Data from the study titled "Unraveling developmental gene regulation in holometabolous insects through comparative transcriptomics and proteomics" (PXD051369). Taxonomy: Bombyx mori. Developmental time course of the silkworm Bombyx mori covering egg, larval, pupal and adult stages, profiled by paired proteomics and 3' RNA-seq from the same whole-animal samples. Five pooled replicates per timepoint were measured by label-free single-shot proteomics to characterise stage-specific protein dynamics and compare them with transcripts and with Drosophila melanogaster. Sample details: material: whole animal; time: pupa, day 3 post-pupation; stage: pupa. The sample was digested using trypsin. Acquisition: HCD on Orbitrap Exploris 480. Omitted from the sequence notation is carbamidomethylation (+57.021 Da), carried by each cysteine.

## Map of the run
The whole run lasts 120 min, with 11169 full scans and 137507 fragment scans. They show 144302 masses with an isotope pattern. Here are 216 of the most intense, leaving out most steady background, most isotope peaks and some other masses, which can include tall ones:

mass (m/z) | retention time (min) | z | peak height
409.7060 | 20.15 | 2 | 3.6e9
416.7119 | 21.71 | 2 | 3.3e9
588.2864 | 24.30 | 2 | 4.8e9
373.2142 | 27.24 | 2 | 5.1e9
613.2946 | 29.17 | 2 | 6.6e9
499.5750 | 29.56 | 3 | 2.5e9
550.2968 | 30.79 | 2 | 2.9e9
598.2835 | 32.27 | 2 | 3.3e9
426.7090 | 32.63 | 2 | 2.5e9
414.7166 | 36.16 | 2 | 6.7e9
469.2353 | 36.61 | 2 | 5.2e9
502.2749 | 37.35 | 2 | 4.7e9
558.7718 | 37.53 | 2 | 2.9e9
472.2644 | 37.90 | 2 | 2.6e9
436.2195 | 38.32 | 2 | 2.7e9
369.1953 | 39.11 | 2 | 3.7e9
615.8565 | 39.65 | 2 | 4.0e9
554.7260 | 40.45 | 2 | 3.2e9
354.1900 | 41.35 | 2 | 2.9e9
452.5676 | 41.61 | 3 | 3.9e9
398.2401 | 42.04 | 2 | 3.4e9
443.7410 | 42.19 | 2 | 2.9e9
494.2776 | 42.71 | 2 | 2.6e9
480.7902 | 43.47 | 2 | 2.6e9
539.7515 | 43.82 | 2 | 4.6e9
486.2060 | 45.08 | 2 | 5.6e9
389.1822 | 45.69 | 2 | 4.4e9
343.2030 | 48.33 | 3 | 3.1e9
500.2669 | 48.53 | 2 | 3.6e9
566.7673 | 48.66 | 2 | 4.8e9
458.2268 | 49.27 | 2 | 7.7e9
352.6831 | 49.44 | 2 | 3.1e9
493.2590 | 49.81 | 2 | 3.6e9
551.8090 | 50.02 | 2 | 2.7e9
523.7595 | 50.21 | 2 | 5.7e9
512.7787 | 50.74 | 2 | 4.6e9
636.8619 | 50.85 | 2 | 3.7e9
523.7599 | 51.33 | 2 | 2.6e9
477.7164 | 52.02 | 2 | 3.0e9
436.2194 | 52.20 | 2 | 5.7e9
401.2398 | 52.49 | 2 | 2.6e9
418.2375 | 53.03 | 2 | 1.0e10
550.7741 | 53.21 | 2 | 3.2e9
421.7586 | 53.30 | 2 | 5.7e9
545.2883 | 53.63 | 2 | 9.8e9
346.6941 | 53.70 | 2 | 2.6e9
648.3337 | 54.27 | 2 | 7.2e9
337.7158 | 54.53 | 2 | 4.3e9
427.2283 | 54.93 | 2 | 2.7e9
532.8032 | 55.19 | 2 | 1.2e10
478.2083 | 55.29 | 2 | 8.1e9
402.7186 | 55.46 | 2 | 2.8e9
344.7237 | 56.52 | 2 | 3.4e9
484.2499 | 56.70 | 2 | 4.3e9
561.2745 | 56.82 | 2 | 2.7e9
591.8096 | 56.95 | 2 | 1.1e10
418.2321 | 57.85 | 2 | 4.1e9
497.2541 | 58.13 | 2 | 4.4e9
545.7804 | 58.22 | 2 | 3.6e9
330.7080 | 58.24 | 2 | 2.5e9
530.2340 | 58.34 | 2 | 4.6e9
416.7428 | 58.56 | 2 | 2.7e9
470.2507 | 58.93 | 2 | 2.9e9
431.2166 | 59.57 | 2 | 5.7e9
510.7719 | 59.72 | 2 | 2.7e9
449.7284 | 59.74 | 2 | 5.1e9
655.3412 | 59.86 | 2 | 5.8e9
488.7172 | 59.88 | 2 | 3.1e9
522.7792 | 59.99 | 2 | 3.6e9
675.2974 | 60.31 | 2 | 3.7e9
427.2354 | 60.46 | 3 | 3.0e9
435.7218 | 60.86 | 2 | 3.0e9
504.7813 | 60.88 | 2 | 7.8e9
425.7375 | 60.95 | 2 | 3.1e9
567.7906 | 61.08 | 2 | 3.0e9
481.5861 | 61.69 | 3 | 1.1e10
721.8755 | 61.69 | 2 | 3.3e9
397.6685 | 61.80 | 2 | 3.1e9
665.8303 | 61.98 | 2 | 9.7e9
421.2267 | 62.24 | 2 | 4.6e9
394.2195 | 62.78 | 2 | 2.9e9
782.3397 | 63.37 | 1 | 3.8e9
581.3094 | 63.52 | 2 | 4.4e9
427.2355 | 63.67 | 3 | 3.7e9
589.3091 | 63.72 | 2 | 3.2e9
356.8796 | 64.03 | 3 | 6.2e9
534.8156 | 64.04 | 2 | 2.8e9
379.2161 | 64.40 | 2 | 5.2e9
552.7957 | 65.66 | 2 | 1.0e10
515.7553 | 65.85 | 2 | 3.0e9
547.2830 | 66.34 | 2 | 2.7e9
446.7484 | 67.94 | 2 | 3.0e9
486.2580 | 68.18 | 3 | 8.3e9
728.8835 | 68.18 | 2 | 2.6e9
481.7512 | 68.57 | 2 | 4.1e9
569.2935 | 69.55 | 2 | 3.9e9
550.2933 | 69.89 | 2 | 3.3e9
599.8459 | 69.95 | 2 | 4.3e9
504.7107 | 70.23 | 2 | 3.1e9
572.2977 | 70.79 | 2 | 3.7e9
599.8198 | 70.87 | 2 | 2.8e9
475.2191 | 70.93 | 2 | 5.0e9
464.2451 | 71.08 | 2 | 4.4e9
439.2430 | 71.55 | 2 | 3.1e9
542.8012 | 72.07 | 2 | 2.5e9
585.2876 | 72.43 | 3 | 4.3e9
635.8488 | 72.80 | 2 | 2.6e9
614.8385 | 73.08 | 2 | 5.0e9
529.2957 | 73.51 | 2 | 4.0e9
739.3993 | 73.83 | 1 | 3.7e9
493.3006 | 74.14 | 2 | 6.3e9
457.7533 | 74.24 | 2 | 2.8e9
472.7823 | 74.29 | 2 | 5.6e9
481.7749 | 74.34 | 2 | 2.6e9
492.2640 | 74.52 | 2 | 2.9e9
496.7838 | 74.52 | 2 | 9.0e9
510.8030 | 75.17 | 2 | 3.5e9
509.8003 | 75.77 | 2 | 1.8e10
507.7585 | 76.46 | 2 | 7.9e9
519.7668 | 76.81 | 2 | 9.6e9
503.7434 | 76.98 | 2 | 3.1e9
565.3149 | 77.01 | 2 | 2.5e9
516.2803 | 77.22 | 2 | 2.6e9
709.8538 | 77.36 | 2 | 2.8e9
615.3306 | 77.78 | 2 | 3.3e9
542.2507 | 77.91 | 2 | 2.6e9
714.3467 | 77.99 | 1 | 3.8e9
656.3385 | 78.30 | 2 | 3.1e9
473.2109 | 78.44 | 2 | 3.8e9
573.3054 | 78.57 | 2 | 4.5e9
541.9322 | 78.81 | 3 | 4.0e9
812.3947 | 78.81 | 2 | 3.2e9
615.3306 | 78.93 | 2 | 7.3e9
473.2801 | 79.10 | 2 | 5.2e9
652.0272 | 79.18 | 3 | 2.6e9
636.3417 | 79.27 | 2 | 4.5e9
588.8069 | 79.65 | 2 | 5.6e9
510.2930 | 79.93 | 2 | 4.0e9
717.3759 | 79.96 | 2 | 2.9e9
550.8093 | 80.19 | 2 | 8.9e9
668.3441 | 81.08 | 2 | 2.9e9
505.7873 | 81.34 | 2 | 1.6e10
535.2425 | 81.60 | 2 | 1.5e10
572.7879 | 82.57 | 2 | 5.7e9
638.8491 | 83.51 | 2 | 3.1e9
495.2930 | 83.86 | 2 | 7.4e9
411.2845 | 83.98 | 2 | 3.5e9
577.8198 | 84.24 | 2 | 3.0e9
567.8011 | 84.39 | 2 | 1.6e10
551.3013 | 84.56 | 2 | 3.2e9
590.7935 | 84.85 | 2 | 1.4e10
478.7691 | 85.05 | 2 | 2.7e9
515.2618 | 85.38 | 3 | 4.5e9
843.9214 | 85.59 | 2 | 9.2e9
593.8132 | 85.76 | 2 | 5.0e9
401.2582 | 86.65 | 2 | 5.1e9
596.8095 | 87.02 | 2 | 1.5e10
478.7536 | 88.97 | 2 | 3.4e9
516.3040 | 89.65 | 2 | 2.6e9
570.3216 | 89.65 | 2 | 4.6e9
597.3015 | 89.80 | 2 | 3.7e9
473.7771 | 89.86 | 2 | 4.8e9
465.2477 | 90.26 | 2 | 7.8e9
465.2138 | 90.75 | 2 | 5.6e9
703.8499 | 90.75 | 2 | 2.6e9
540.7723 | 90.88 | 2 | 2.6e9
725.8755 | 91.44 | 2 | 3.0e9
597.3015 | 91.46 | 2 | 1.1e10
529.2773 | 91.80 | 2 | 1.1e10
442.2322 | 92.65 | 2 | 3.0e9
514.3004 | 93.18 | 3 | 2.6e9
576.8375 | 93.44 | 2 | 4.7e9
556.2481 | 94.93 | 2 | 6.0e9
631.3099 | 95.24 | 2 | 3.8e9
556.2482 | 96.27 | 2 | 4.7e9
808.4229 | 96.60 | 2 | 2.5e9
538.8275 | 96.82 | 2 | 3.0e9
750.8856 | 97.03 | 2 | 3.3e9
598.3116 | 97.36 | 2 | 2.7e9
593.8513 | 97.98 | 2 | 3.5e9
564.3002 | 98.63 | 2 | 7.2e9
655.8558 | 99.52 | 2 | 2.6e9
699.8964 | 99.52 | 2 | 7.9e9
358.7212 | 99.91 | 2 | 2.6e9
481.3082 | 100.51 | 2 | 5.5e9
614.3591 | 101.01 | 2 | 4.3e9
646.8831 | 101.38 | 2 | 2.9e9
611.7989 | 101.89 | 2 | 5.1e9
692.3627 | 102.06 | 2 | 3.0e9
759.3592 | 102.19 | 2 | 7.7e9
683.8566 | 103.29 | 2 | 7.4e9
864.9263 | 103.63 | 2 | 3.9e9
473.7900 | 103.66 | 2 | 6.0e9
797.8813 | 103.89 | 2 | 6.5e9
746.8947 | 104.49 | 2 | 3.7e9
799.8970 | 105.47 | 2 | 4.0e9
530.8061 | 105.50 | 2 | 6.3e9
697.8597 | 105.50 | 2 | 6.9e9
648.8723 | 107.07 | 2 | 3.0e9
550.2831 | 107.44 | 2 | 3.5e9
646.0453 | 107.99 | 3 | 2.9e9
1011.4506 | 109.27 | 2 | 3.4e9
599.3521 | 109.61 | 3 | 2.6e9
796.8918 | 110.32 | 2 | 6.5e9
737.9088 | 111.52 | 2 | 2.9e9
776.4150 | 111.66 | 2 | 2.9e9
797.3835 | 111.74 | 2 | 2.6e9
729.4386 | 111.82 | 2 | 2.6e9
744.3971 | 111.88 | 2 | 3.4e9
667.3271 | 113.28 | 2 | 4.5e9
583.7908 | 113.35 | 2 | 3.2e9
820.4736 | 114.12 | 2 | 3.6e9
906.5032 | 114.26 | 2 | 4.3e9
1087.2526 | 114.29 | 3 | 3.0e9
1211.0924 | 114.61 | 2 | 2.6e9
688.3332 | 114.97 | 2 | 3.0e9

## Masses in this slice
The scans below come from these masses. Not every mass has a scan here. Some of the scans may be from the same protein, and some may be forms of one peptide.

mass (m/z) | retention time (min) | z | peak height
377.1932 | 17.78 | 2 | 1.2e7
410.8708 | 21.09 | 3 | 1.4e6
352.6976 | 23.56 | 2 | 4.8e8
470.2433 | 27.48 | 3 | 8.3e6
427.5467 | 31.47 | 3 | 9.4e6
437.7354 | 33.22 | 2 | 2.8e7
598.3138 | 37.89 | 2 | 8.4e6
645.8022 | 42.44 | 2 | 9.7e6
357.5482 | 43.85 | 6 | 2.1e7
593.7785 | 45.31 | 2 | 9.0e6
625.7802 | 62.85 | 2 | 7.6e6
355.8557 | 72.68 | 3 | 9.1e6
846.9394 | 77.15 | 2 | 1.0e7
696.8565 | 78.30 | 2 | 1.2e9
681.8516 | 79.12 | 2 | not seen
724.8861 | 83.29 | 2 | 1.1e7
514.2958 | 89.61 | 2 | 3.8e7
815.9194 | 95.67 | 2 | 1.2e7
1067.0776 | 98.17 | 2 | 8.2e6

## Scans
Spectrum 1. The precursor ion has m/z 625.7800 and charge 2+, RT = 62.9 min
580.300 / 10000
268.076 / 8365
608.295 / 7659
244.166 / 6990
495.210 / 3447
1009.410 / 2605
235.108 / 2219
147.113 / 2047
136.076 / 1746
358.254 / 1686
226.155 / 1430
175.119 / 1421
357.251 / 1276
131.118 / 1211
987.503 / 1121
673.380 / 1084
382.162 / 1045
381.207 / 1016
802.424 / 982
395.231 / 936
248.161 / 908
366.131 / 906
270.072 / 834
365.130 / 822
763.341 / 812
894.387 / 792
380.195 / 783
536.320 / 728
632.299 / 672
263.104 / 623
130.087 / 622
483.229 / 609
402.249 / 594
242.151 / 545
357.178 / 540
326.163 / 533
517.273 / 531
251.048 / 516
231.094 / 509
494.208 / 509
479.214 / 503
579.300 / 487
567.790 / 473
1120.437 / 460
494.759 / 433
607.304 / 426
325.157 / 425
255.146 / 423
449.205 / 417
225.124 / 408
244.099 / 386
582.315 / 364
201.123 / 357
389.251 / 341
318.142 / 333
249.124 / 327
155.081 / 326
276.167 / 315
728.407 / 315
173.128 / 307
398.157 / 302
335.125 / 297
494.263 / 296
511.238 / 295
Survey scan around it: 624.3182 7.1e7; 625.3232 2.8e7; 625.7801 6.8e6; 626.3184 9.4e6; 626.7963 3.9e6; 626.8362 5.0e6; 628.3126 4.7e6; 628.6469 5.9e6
Interpreted peaks: y1+ +R at 175.119, y3+ +IN at 402.249, y4+ +D at 517.273, y5+ +D at 632.299, y6+ +M at 763.341, y7+ +M at 894.387, y8+ +D at 1009.410, b2+ +LQ at 242.151, b3+ +D at 357.178, y9-NH3+ at 1120.437, b2-NH3+ at 225.124
First choice: LQDMMDDINR
How sure: probable, 90%

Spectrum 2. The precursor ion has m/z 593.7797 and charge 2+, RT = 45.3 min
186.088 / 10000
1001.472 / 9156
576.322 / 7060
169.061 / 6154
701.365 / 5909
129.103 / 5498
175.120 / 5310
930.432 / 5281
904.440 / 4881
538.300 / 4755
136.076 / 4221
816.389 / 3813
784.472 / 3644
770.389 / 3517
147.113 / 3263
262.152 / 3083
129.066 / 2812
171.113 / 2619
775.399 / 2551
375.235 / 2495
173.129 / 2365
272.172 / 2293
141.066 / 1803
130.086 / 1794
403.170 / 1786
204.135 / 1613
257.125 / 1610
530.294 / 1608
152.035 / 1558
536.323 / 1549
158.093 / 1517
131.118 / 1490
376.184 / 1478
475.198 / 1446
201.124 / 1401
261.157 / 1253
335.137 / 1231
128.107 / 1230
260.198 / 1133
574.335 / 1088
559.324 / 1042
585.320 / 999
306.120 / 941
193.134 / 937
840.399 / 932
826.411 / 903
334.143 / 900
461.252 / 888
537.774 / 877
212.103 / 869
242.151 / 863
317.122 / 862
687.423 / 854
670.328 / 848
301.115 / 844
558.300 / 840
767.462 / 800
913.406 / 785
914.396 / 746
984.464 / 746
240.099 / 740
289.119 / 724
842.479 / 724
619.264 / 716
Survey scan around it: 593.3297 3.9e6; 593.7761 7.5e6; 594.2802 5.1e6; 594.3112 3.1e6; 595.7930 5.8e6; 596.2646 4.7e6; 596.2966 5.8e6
Interpreted peaks: y1+ +R at 175.120, y2+ +S at 262.152, y3+ +L at 375.235, y4+ +Y at 538.300, y5+ +Y at 701.365, y6+ +D at 816.389, y7+ +N at 930.432, y8+ +A at 1001.472, b2+ +GQ at 186.088, b3+ +A at 257.125, y7-NH3+ at 913.406, b2-NH3+ at 169.061, b3-NH3+ at 240.099, a2+ at 158.093, internal LS-CO at 173.129, internal LS at 201.124, internal AND at 301.115, imm. Y at 136.076
First choice: GQANDYYLSR
How sure: confident, 99%

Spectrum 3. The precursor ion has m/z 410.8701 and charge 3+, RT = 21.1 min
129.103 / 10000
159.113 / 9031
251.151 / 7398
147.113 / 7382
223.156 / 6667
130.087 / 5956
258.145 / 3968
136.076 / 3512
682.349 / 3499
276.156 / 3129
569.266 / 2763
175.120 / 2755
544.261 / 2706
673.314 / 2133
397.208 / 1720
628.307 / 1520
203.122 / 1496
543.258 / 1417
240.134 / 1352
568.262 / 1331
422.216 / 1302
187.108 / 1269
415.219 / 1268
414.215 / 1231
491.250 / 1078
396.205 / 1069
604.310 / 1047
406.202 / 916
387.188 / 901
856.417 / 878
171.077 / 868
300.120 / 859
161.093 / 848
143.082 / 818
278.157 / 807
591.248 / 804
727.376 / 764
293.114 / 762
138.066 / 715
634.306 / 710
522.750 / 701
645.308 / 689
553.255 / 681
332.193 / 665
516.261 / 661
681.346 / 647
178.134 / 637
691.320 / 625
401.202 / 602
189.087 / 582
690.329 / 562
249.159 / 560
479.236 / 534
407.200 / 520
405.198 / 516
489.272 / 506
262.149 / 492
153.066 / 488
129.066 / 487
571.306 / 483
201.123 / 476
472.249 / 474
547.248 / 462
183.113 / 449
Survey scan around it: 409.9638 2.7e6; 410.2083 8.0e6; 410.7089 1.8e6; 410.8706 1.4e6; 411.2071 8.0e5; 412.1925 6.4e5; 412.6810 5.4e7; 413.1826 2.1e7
Interpreted peaks: y1+ +K at 147.113, y2+ +E at 276.156, y4+ +NT at 491.250, y5+ +H at 628.307, y6+ +V at 727.376, y7+ +E at 856.417, y8++ +T at 479.236, y9++ +S at 522.750, b2+ +SV at 187.108, y1-H2O+ at 129.103, y1-NH3+ at 130.087, y2-H2O+ at 258.145, a2+ at 159.113, precursor-NH3+++ at 405.198
First choice: SVSTEVHNTEK
How sure: confident, 99%

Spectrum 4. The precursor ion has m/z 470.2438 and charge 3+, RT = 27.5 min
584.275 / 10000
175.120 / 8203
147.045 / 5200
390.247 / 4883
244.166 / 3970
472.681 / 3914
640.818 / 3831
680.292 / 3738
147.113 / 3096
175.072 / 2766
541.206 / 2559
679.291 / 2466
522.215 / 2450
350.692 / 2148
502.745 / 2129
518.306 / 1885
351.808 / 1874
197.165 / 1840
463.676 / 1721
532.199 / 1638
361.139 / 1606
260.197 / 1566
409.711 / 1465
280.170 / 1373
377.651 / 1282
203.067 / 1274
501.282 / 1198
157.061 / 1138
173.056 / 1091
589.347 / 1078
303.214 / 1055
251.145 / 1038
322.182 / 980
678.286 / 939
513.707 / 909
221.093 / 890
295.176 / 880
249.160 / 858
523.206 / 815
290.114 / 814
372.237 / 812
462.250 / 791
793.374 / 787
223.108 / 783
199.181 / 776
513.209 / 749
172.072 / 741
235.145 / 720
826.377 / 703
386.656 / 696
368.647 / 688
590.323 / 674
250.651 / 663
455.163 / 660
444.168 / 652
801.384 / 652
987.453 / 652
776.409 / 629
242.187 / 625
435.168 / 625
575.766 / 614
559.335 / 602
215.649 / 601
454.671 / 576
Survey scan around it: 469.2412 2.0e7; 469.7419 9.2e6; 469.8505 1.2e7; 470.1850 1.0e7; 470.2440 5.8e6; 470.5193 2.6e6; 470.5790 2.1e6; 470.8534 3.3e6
Interpreted peaks: y1+ +R at 175.120, y3++ +VR at 215.649, y4+ +E at 559.335, y4++ at 280.170, y7++ +GSD at 409.711, y9++ +GE at 502.745, y10++ +Y at 584.275, y11++ +I at 640.818, b2+ +KI at 242.187, y7-NH3+ at 801.384, y9-NH3+ at 987.453, y10-NH3++ at 575.766
First choice: KIYGEGSDEVRR
How sure: confident, 99%

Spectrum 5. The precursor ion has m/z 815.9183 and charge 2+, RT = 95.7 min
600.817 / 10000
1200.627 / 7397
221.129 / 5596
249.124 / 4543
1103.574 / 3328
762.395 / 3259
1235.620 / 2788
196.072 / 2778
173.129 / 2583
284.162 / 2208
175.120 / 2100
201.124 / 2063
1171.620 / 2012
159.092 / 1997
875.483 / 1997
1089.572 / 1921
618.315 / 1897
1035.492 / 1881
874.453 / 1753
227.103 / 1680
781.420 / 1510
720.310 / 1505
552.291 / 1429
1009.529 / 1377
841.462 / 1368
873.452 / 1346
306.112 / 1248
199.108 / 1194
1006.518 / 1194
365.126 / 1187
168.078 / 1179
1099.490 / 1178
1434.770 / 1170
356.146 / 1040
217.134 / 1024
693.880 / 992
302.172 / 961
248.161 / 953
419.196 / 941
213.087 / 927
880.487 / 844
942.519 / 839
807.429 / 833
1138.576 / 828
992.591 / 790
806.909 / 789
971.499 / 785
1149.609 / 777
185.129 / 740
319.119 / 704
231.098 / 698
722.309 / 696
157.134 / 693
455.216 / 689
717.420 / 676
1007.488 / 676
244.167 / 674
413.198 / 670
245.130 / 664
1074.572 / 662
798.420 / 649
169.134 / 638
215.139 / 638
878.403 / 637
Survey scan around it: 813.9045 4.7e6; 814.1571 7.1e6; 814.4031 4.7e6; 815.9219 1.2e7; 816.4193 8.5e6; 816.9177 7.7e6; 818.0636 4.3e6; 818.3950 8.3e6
Interpreted peaks: y1+ +R at 175.120, y7+ at 762.395, y8+ +I at 875.483, y9+ +M at 1006.518, y10+ +P at 1103.574, y10++ at 552.291, y11+ +P at 1200.627, y11++ at 600.817, b2+ +SL at 201.124, b3+ +T at 302.172, b3-H2O+ at 284.162, a2+ at 173.129, precursor-H2O++ at 806.909
First choice: SLTEPPMIGTVCLGR
How sure: confident, 99%

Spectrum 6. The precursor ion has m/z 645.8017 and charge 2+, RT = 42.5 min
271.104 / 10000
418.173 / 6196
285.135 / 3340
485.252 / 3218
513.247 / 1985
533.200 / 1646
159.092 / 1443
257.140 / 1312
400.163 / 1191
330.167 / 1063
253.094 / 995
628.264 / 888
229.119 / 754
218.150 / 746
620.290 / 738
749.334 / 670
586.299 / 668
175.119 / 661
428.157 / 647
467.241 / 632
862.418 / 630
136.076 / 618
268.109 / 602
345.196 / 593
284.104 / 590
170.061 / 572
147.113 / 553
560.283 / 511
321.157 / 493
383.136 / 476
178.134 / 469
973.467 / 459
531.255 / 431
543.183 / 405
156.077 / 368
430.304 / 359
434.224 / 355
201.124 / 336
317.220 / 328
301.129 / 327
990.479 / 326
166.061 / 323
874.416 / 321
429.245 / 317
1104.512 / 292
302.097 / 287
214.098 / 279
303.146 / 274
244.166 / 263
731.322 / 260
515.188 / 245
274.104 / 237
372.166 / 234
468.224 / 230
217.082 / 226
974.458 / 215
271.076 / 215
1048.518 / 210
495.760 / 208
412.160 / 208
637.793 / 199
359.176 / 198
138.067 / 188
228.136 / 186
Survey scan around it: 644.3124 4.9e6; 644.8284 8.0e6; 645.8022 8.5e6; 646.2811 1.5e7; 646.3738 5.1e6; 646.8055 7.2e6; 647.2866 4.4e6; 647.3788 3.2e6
Interpreted peaks: y1+ +K at 147.113, y4+ +GTE at 434.224, y6+ +GE at 620.290, y7+ +E at 749.334, y8+ +L at 862.418, y9+ +Q at 990.479, y10+ +N at 1104.512, b2+ +WN at 301.129, y7-H2O+ at 731.322, b2-NH3+ at 284.104, b3-NH3+ at 412.160, imm. W at 159.092
First choice: WNQLEGEGTEK
How sure: probable, 90%

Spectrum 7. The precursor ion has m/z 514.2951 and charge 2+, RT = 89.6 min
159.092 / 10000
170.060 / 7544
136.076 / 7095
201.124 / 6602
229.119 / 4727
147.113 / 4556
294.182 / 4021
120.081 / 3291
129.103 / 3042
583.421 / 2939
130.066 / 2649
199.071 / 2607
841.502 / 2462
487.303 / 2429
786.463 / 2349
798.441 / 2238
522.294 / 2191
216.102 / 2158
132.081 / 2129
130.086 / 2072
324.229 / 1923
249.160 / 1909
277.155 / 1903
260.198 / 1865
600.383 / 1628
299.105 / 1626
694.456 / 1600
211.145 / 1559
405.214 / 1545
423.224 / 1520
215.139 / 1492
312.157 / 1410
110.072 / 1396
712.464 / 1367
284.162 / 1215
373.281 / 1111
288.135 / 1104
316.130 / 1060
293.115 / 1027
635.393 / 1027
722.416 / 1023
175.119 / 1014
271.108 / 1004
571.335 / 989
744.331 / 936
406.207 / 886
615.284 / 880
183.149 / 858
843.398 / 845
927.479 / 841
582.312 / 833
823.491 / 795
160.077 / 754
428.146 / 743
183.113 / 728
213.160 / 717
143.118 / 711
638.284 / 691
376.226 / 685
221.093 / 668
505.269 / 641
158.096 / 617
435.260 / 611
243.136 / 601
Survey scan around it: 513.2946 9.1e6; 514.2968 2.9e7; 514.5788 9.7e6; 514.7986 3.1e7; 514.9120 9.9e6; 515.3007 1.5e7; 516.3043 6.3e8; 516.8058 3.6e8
Interpreted peaks: y1+ +K at 147.113, y2+ +L at 260.198, y3+ +L at 373.281, y5+ +PL at 583.421, y6+ +E at 712.464, y7+ +E at 841.502, b2+ +WE at 316.130, y1-H2O+ at 129.103, y1-NH3+ at 130.086, y6-H2O+ at 694.456, y7-H2O+ at 823.491, a2+ at 288.135, internal PLL at 324.229, imm. W at 159.092
First choice: WEEPLLLK
How sure: confident, 99%

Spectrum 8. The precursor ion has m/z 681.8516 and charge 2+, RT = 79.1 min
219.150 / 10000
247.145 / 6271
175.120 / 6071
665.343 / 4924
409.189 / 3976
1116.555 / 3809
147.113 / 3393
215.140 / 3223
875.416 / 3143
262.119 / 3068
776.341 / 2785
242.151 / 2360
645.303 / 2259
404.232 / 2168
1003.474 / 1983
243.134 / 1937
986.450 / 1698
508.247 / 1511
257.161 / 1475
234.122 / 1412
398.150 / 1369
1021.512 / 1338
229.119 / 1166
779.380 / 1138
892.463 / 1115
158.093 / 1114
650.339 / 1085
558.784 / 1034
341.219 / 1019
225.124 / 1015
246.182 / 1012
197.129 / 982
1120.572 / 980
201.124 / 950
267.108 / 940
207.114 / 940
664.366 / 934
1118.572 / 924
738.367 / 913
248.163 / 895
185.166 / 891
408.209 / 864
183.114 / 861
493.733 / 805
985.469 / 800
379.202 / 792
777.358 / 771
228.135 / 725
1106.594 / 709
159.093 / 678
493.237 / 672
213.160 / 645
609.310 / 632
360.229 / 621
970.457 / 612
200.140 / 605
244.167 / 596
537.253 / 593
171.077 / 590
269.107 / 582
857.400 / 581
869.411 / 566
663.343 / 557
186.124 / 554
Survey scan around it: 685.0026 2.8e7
Interpreted peaks: y1+ +K at 147.113, y4+ +SSS at 408.209, y5+ +E at 537.253, y6+ +L at 650.339, y7+ +E at 779.380, y8+ +L at 892.463, y9+ +E at 1021.512, y10+ +V at 1120.572, b2+ +EL at 243.134, b2-H2O+ at 225.124, a2+ at 215.140
First choice: ELVELELESSSK
How sure: confident, 99%

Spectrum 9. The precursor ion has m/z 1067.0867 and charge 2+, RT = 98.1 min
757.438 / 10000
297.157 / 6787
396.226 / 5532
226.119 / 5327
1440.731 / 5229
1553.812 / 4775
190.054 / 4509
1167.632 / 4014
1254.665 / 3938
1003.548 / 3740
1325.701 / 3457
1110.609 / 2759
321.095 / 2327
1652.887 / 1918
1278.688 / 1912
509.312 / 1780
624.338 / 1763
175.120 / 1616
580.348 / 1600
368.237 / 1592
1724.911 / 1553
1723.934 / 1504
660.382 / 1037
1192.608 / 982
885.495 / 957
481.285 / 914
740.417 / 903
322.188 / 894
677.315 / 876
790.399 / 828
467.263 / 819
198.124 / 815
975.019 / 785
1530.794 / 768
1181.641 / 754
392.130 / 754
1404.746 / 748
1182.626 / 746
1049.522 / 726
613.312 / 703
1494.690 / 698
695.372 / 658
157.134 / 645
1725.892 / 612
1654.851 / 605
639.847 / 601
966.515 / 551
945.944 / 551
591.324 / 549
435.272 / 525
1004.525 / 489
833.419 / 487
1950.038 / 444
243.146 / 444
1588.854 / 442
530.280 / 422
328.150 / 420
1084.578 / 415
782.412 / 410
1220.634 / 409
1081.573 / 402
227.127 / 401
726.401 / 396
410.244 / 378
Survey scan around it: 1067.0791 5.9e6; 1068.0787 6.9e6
Interpreted peaks: y1+ +R at 175.120, y2+ +F at 322.188, y3+ +L at 435.272, y5+ +PQ at 660.382, y6+ +P at 757.438, y7+ +Q at 885.495, y9+ +PQ at 1110.609, y10+ +G at 1167.632, y11+ +S at 1254.665, y12+ +A at 1325.701, y13+ +D at 1440.731, y14+ +I at 1553.812, y15+ +V at 1652.887, y16+ +A at 1723.934, y18++ +PQ at 975.019, b4+ at 410.244, b6+ +AV at 580.348, y6-NH3+ at 740.417, a2+ at 157.134, internal PQ-CO at 198.124, internal PQ at 226.119, internal PQA at 297.157, internal PQAV at 396.226, internal PQAVI at 509.312, internal PQAVID at 624.338
First choice: AIPQAVIDASGPQQPPQLFR
How sure: probable, 90%

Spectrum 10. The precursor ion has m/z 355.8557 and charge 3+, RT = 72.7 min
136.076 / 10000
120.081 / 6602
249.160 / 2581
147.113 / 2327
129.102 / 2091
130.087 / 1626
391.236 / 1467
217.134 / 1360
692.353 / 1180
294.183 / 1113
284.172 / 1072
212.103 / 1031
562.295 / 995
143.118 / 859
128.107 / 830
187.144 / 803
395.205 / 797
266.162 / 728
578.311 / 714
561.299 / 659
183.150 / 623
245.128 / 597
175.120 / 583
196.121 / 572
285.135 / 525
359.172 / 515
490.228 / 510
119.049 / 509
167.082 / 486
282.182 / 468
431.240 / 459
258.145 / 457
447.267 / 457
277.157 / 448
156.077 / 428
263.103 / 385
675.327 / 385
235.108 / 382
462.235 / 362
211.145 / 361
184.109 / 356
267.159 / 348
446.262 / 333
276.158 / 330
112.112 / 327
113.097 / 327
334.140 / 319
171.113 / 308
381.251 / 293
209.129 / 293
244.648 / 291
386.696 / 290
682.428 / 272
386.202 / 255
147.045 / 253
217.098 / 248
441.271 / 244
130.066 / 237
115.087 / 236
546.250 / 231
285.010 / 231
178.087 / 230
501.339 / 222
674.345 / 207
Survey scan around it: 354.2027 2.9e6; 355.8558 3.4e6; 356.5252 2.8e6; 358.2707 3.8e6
Interpreted peaks: y1+ +K at 147.113, y2+ +H at 284.172, y3+ +F at 431.240, y4+ +F at 578.311, y5+ +N at 692.353, y6++ +P at 395.205, b2+ +YL at 277.157, y1-H2O+ at 129.102, y1-NH3+ at 130.087, y2-H2O+ at 266.162, y5-NH3+ at 675.327, y6-NH3++ at 386.696, a2+ at 249.160, internal LP-CO at 183.150, internal PN-CO at 184.109, internal LP at 211.145, internal PN at 212.103, internal FH at 285.135, internal PNF at 359.172, internal NFFH at 546.250, imm. F at 120.081, imm. Y at 136.076
First choice: YLPNFFHK
How sure: confident, 99%

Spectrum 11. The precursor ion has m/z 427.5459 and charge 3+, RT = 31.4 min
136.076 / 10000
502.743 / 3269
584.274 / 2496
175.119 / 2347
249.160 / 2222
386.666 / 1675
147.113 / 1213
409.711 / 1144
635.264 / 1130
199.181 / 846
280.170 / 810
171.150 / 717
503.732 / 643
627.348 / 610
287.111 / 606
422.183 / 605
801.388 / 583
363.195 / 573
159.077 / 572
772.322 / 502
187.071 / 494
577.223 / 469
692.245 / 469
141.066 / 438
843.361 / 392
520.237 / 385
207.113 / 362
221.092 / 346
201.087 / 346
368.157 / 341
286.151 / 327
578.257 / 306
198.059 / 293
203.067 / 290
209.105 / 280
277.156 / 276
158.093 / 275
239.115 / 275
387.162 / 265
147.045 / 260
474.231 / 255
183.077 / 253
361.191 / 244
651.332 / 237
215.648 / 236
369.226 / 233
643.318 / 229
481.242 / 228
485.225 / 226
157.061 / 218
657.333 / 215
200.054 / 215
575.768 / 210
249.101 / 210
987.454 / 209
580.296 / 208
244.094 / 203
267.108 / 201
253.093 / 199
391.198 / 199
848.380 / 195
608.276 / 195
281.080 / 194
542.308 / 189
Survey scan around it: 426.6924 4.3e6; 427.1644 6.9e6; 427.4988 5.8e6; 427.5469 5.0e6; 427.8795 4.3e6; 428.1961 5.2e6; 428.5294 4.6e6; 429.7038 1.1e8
Relative to scan 4, this peptide measures about 128.09 Da lighter. Recurring here: that scan's y1+, y3++, y4++, y7++, y9++ and y10++.
Interpreted peaks: y1+ +R at 175.119, y3++ +VR at 215.648, y4++ +E at 280.170, y7++ +GSD at 409.711, y8++ +E at 474.231, y9++ +G at 502.743, y10++ +Y at 584.274, b2+ +IY at 277.156, b5+ +GEG at 520.237, y1-NH3+ at 158.093, y4-NH3+ at 542.308, y5-NH3+ at 657.333, y7-NH3+ at 801.388, y9-NH3+ at 987.454, a2+ at 249.160, internal GE-CO at 159.077, internal GE at 187.071, internal SD at 203.067, internal YG at 221.092, internal GEG at 244.094, imm. Y at 136.076
First choice: IYGEGSDEVRR
How sure: confident, 99%

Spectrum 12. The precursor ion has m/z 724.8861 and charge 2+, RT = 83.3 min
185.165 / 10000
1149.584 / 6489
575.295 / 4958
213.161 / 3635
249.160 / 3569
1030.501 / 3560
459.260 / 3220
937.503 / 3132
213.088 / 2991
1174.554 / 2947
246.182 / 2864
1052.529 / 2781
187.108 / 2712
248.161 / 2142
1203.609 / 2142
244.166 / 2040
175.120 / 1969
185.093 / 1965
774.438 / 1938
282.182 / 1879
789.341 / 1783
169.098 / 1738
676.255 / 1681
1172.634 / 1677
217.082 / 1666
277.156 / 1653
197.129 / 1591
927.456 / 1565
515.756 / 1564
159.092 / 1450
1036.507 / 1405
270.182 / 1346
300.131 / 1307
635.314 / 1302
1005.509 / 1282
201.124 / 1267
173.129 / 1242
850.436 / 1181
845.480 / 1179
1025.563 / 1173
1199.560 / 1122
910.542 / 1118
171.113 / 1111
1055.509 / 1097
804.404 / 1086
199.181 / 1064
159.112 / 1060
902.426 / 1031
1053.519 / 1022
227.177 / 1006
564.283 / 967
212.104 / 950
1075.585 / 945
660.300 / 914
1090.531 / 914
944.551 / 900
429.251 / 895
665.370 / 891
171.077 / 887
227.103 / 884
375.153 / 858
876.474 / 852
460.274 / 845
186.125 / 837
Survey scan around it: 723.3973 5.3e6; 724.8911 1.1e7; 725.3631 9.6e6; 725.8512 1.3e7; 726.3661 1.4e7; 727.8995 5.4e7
Interpreted peaks: y2+ +TK at 248.161, y7+ at 774.438, y8+ +Y at 937.503, y9+ +D at 1052.529, y10+ +P at 1149.584, y10++ at 575.295, b2+ +VS at 187.108, b2-H2O+ at 169.098, b3-H2O+ at 282.182, a2+ at 159.112, internal PDYGNE at 676.255
First choice: VSLPDYGNEIITK
How sure: confident, 99%

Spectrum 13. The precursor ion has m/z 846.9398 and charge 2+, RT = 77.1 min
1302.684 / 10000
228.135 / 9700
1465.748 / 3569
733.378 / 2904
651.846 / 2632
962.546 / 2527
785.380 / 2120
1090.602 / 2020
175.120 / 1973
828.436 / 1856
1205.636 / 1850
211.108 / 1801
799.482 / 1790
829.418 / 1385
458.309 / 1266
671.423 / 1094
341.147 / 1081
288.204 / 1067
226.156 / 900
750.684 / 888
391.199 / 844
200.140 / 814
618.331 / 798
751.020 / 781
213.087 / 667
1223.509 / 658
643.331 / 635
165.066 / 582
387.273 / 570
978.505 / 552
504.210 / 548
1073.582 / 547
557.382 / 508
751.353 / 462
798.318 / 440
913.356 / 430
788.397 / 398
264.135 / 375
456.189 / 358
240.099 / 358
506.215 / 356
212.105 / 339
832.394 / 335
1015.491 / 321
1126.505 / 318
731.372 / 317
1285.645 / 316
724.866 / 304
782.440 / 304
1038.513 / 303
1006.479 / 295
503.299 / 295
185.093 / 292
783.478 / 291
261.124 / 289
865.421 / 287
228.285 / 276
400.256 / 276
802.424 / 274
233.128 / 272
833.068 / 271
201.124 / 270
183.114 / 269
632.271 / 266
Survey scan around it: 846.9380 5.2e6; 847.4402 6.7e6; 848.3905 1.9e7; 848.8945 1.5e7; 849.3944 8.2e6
Interpreted peaks: y1+ +R at 175.120, y2+ +L at 288.204, y3+ +V at 387.273, y4+ +A at 458.309, y5+ +V at 557.382, y6+ +N at 671.423, y7+ +Q at 799.482, y8+ +Y at 962.546, y9+ +Q at 1090.602, y10+ +D at 1205.636, y11+ +P at 1302.684, y11++ at 651.846, y12+ +Y at 1465.748, y12++ at 733.378, b2+ +VQ at 228.135, b3+ +Y at 391.199, y9-NH3+ at 1073.582, y11-NH3++ at 643.331, y12-NH3++ at 724.866, y13-H2O++ at 788.397, b2-NH3+ at 211.108, a2+ at 200.140, internal PD-CO at 185.093, internal PD at 213.087, internal YP-CO at 233.128, internal YP at 261.124, internal PDQ at 341.147, internal QYPD at 504.210, internal PDQYQ at 632.271
First choice: VQYPDQYQNVAVLR
How sure: confident, 99%

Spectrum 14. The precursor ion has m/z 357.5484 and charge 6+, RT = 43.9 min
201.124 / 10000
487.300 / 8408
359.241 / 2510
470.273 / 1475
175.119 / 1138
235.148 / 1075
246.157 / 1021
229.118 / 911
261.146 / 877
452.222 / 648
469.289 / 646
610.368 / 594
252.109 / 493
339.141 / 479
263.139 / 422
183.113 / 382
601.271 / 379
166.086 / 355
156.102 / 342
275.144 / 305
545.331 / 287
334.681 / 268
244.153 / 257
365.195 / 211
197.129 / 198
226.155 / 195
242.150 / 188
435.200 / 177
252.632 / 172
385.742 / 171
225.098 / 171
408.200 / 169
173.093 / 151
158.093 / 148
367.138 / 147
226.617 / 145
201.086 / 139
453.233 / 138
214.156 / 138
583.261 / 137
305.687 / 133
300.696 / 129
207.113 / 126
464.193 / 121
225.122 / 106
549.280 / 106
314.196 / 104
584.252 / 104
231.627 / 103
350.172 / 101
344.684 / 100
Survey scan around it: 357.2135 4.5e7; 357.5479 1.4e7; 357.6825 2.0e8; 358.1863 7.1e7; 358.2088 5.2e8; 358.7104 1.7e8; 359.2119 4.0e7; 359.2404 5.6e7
Interpreted peaks: -
First choice: none found

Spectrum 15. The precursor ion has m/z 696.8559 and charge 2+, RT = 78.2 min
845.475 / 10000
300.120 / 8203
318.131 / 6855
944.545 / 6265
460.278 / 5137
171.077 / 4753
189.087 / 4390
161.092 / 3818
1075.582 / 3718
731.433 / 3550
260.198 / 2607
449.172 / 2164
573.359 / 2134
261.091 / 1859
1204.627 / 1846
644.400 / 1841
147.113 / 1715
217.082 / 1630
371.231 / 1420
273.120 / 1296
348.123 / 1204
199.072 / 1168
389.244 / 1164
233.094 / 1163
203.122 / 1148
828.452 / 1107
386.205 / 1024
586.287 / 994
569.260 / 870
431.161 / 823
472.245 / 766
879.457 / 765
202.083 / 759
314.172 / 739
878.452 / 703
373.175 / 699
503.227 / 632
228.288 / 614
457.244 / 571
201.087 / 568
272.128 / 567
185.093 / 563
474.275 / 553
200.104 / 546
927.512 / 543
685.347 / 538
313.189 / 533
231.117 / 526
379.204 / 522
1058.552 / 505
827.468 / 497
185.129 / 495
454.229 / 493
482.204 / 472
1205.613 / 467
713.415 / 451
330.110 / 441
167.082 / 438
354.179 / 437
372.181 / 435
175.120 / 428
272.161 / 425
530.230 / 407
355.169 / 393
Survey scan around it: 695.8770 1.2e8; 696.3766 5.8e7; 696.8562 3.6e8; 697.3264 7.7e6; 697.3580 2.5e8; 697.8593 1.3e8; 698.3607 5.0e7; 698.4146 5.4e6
Interpreted peaks: y1+ +K at 147.113, y3+ +LE at 389.244, y4+ +A at 460.278, y5+ +L at 573.359, y10+ at 1204.627, b2+ +TS at 189.087, y3-H2O+ at 371.231, b2-H2O+ at 171.077, a2+ at 161.092, internal ALE at 314.172
First choice: TSNQLEM[+15.9949]LALEK
How sure: possible, 40%

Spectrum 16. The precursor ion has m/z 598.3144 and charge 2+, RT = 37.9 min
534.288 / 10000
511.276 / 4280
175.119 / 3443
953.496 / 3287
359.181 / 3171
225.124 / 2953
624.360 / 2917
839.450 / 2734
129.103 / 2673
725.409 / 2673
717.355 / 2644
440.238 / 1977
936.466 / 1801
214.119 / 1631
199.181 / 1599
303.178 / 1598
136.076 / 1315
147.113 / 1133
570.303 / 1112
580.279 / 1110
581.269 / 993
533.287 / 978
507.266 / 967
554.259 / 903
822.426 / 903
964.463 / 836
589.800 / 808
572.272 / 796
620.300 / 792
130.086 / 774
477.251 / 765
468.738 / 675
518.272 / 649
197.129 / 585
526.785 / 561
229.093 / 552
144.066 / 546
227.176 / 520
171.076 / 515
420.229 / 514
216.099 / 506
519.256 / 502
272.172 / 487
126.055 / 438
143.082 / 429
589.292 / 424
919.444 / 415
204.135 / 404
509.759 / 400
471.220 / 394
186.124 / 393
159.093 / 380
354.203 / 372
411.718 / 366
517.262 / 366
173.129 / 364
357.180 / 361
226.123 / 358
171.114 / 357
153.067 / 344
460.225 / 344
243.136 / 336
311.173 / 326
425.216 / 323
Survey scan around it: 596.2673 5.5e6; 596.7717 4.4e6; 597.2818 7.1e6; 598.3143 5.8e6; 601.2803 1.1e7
Interpreted peaks: y1+ +R at 175.119, y2+ +Q at 303.178, y3+ +H at 440.238, y4+ +A at 511.276, y5+ +I at 624.360, y6+ +T at 725.409, y7+ +N at 839.450, y7++ at 420.229, y8+ +N at 953.496, y8++ at 477.251, y9++ +V at 526.785, b1+ +[+42.0106]-T at 144.066, b2+ +V at 243.136, b3+ +N at 357.180, b4+ +N at 471.220, b5+ +T at 572.272, y6-H2O++ at 354.203, y7-NH3+ at 822.426, y7-NH3++ at 411.718, y8-NH3+ at 936.466, y8-NH3++ at 468.738, y9-NH3++ at 518.272, b2-H2O+ at 225.124, b5-H2O+ at 554.259, precursor-NH3++ at 589.800, internal VN-CO at 186.124, internal VN at 214.119, internal NT at 216.099, internal NN at 229.093
First choice: [+42.0106]-TVNNTIAHQR
How sure: confident, 99%

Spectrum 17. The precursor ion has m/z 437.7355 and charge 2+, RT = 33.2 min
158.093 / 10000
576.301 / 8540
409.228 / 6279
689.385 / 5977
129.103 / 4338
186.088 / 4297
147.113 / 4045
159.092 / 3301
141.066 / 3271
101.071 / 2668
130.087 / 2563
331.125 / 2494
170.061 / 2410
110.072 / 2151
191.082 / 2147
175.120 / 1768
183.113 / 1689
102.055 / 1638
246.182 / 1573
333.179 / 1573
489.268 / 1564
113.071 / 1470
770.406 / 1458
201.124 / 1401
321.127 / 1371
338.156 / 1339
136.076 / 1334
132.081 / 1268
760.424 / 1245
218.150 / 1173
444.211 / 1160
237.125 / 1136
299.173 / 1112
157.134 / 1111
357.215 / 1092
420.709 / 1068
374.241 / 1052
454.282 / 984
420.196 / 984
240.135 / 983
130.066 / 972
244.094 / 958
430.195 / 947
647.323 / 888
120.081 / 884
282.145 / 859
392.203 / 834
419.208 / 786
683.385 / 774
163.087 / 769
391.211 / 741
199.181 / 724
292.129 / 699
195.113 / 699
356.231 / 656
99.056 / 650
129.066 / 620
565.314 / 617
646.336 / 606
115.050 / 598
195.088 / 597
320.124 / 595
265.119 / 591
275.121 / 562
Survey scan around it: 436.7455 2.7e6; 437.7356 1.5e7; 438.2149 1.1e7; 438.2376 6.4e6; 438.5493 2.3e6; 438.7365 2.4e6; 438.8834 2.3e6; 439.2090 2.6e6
Interpreted peaks: y1+ +K at 147.113, y2+ +V at 246.182, y3+ +Q at 374.241, y4+ +D at 489.268, y5+ +S at 576.301, y6+ +L at 689.385, y7+ +A at 760.424, b2+ +NA at 186.088, b3+ +L at 299.173, y1-H2O+ at 129.103, y1-NH3+ at 130.087, y3-H2O+ at 356.231, y3-NH3+ at 357.215, b3-NH3+ at 282.145, a2+ at 158.093, internal SDQ at 331.125, internal SDQV at 430.195, internal LSDQ at 444.211, imm. Q at 101.071
First choice: NALSDQVK
How sure: confident, 99%

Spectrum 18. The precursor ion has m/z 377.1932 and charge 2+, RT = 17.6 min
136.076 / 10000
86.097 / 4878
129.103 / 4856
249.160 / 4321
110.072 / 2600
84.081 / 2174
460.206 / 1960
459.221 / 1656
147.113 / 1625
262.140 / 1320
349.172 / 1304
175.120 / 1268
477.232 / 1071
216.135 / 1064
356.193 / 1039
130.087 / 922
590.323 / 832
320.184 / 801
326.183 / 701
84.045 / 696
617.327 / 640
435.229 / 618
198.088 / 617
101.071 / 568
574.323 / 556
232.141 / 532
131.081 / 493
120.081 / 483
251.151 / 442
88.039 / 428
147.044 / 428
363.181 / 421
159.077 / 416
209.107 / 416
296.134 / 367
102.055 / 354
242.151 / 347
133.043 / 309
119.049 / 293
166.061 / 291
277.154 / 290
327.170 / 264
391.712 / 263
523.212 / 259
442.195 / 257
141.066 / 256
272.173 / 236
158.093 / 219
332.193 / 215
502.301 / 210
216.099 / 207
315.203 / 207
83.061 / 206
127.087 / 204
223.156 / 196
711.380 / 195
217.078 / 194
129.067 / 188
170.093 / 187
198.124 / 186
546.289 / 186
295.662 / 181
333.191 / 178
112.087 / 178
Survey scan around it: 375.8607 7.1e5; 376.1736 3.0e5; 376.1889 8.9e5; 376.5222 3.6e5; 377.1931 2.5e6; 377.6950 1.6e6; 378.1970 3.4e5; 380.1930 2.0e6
Interpreted peaks: -
First choice: not identified

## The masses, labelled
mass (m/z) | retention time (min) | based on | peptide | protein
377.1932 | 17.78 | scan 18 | unassigned | -
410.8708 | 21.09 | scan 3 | SVSTEVHNTEK | Tudor domain-containing protein (A0A8R2LXM0)
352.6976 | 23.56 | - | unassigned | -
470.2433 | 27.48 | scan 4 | KIYGEGSDEVRR | Protein SGT1 homolog (A0A8R2AQA2)
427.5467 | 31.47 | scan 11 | IYGEGSDEVRR | Protein SGT1 homolog (A0A8R2AQA2)
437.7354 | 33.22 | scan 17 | NALSDQVK | Protein SGT1 homolog (A0A8R2AQA2)
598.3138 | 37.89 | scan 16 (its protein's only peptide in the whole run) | [+42.0106]-TVNNTIAHQR | e(y)2 (rests on one peptide)
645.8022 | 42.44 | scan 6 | WNQLEGEGTEK | Protein SGT1 homolog (A0A8R2AQA2)
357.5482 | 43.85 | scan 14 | unassigned | -
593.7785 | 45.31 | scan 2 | GQANDYYLSR | Tudor domain-containing protein (A0A8R2LXM0)
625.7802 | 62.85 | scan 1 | LQDMMDDINR | Tudor domain-containing protein (A0A8R2LXM0)
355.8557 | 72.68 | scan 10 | YLPNFFHK | tRNA (guanine-N(7)-)-methyltransferase (Q1HPU2)
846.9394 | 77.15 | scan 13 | VQYPDQYQNVAVLR | tRNA (guanine-N(7)-)-methyltransferase (Q1HPU2)
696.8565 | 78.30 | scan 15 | TSNQLEM[+15.9949]LALEK (only a guess) | Tudor domain-containing protein (A0A8R2LXM0), if the peptide is right
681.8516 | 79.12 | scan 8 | ELVELELESSSK | Tudor domain-containing protein (A0A8R2LXM0)
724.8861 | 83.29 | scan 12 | VSLPDYGNEIITK | Tudor domain-containing protein (A0A8R2LXM0)
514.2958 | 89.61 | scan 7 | WEEPLLLK | Tudor domain-containing protein (A0A8R2LXM0)
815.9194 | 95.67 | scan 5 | SLTEPPMIGTVCLGR | Tudor domain-containing protein (A0A8R2LXM0)
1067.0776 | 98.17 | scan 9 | AIPQAVIDASGPQQPPQLFR | Protein SGT1 homolog (A0A8R2AQA2)

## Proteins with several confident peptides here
- Scans 1, 2, 3, 5, 7, 8 and 12: 7 peptides of Tudor domain-containing protein (A0A8R2LXM0). These scans cover residues 119-128, 136-143, 355-364, 369-383, 1259-1271, 2318-2329 and 2355-2365 of its 2370 residues. Scan 15 may belong here too.
- Scans 4, 6, 9, 11 and 17: 5 peptides of Protein SGT1 homolog (101742272, A0A8R2AQA2). These scans cover residues 37-44, 101-111, 115-134 and 165-176 of its 217 residues.
- Scans 10 and 13: 2 peptides of tRNA (guanine-N(7)-)-methyltransferase (Q1HPU2). These scans cover residues 95-108 and 114-121 of its 236 residues.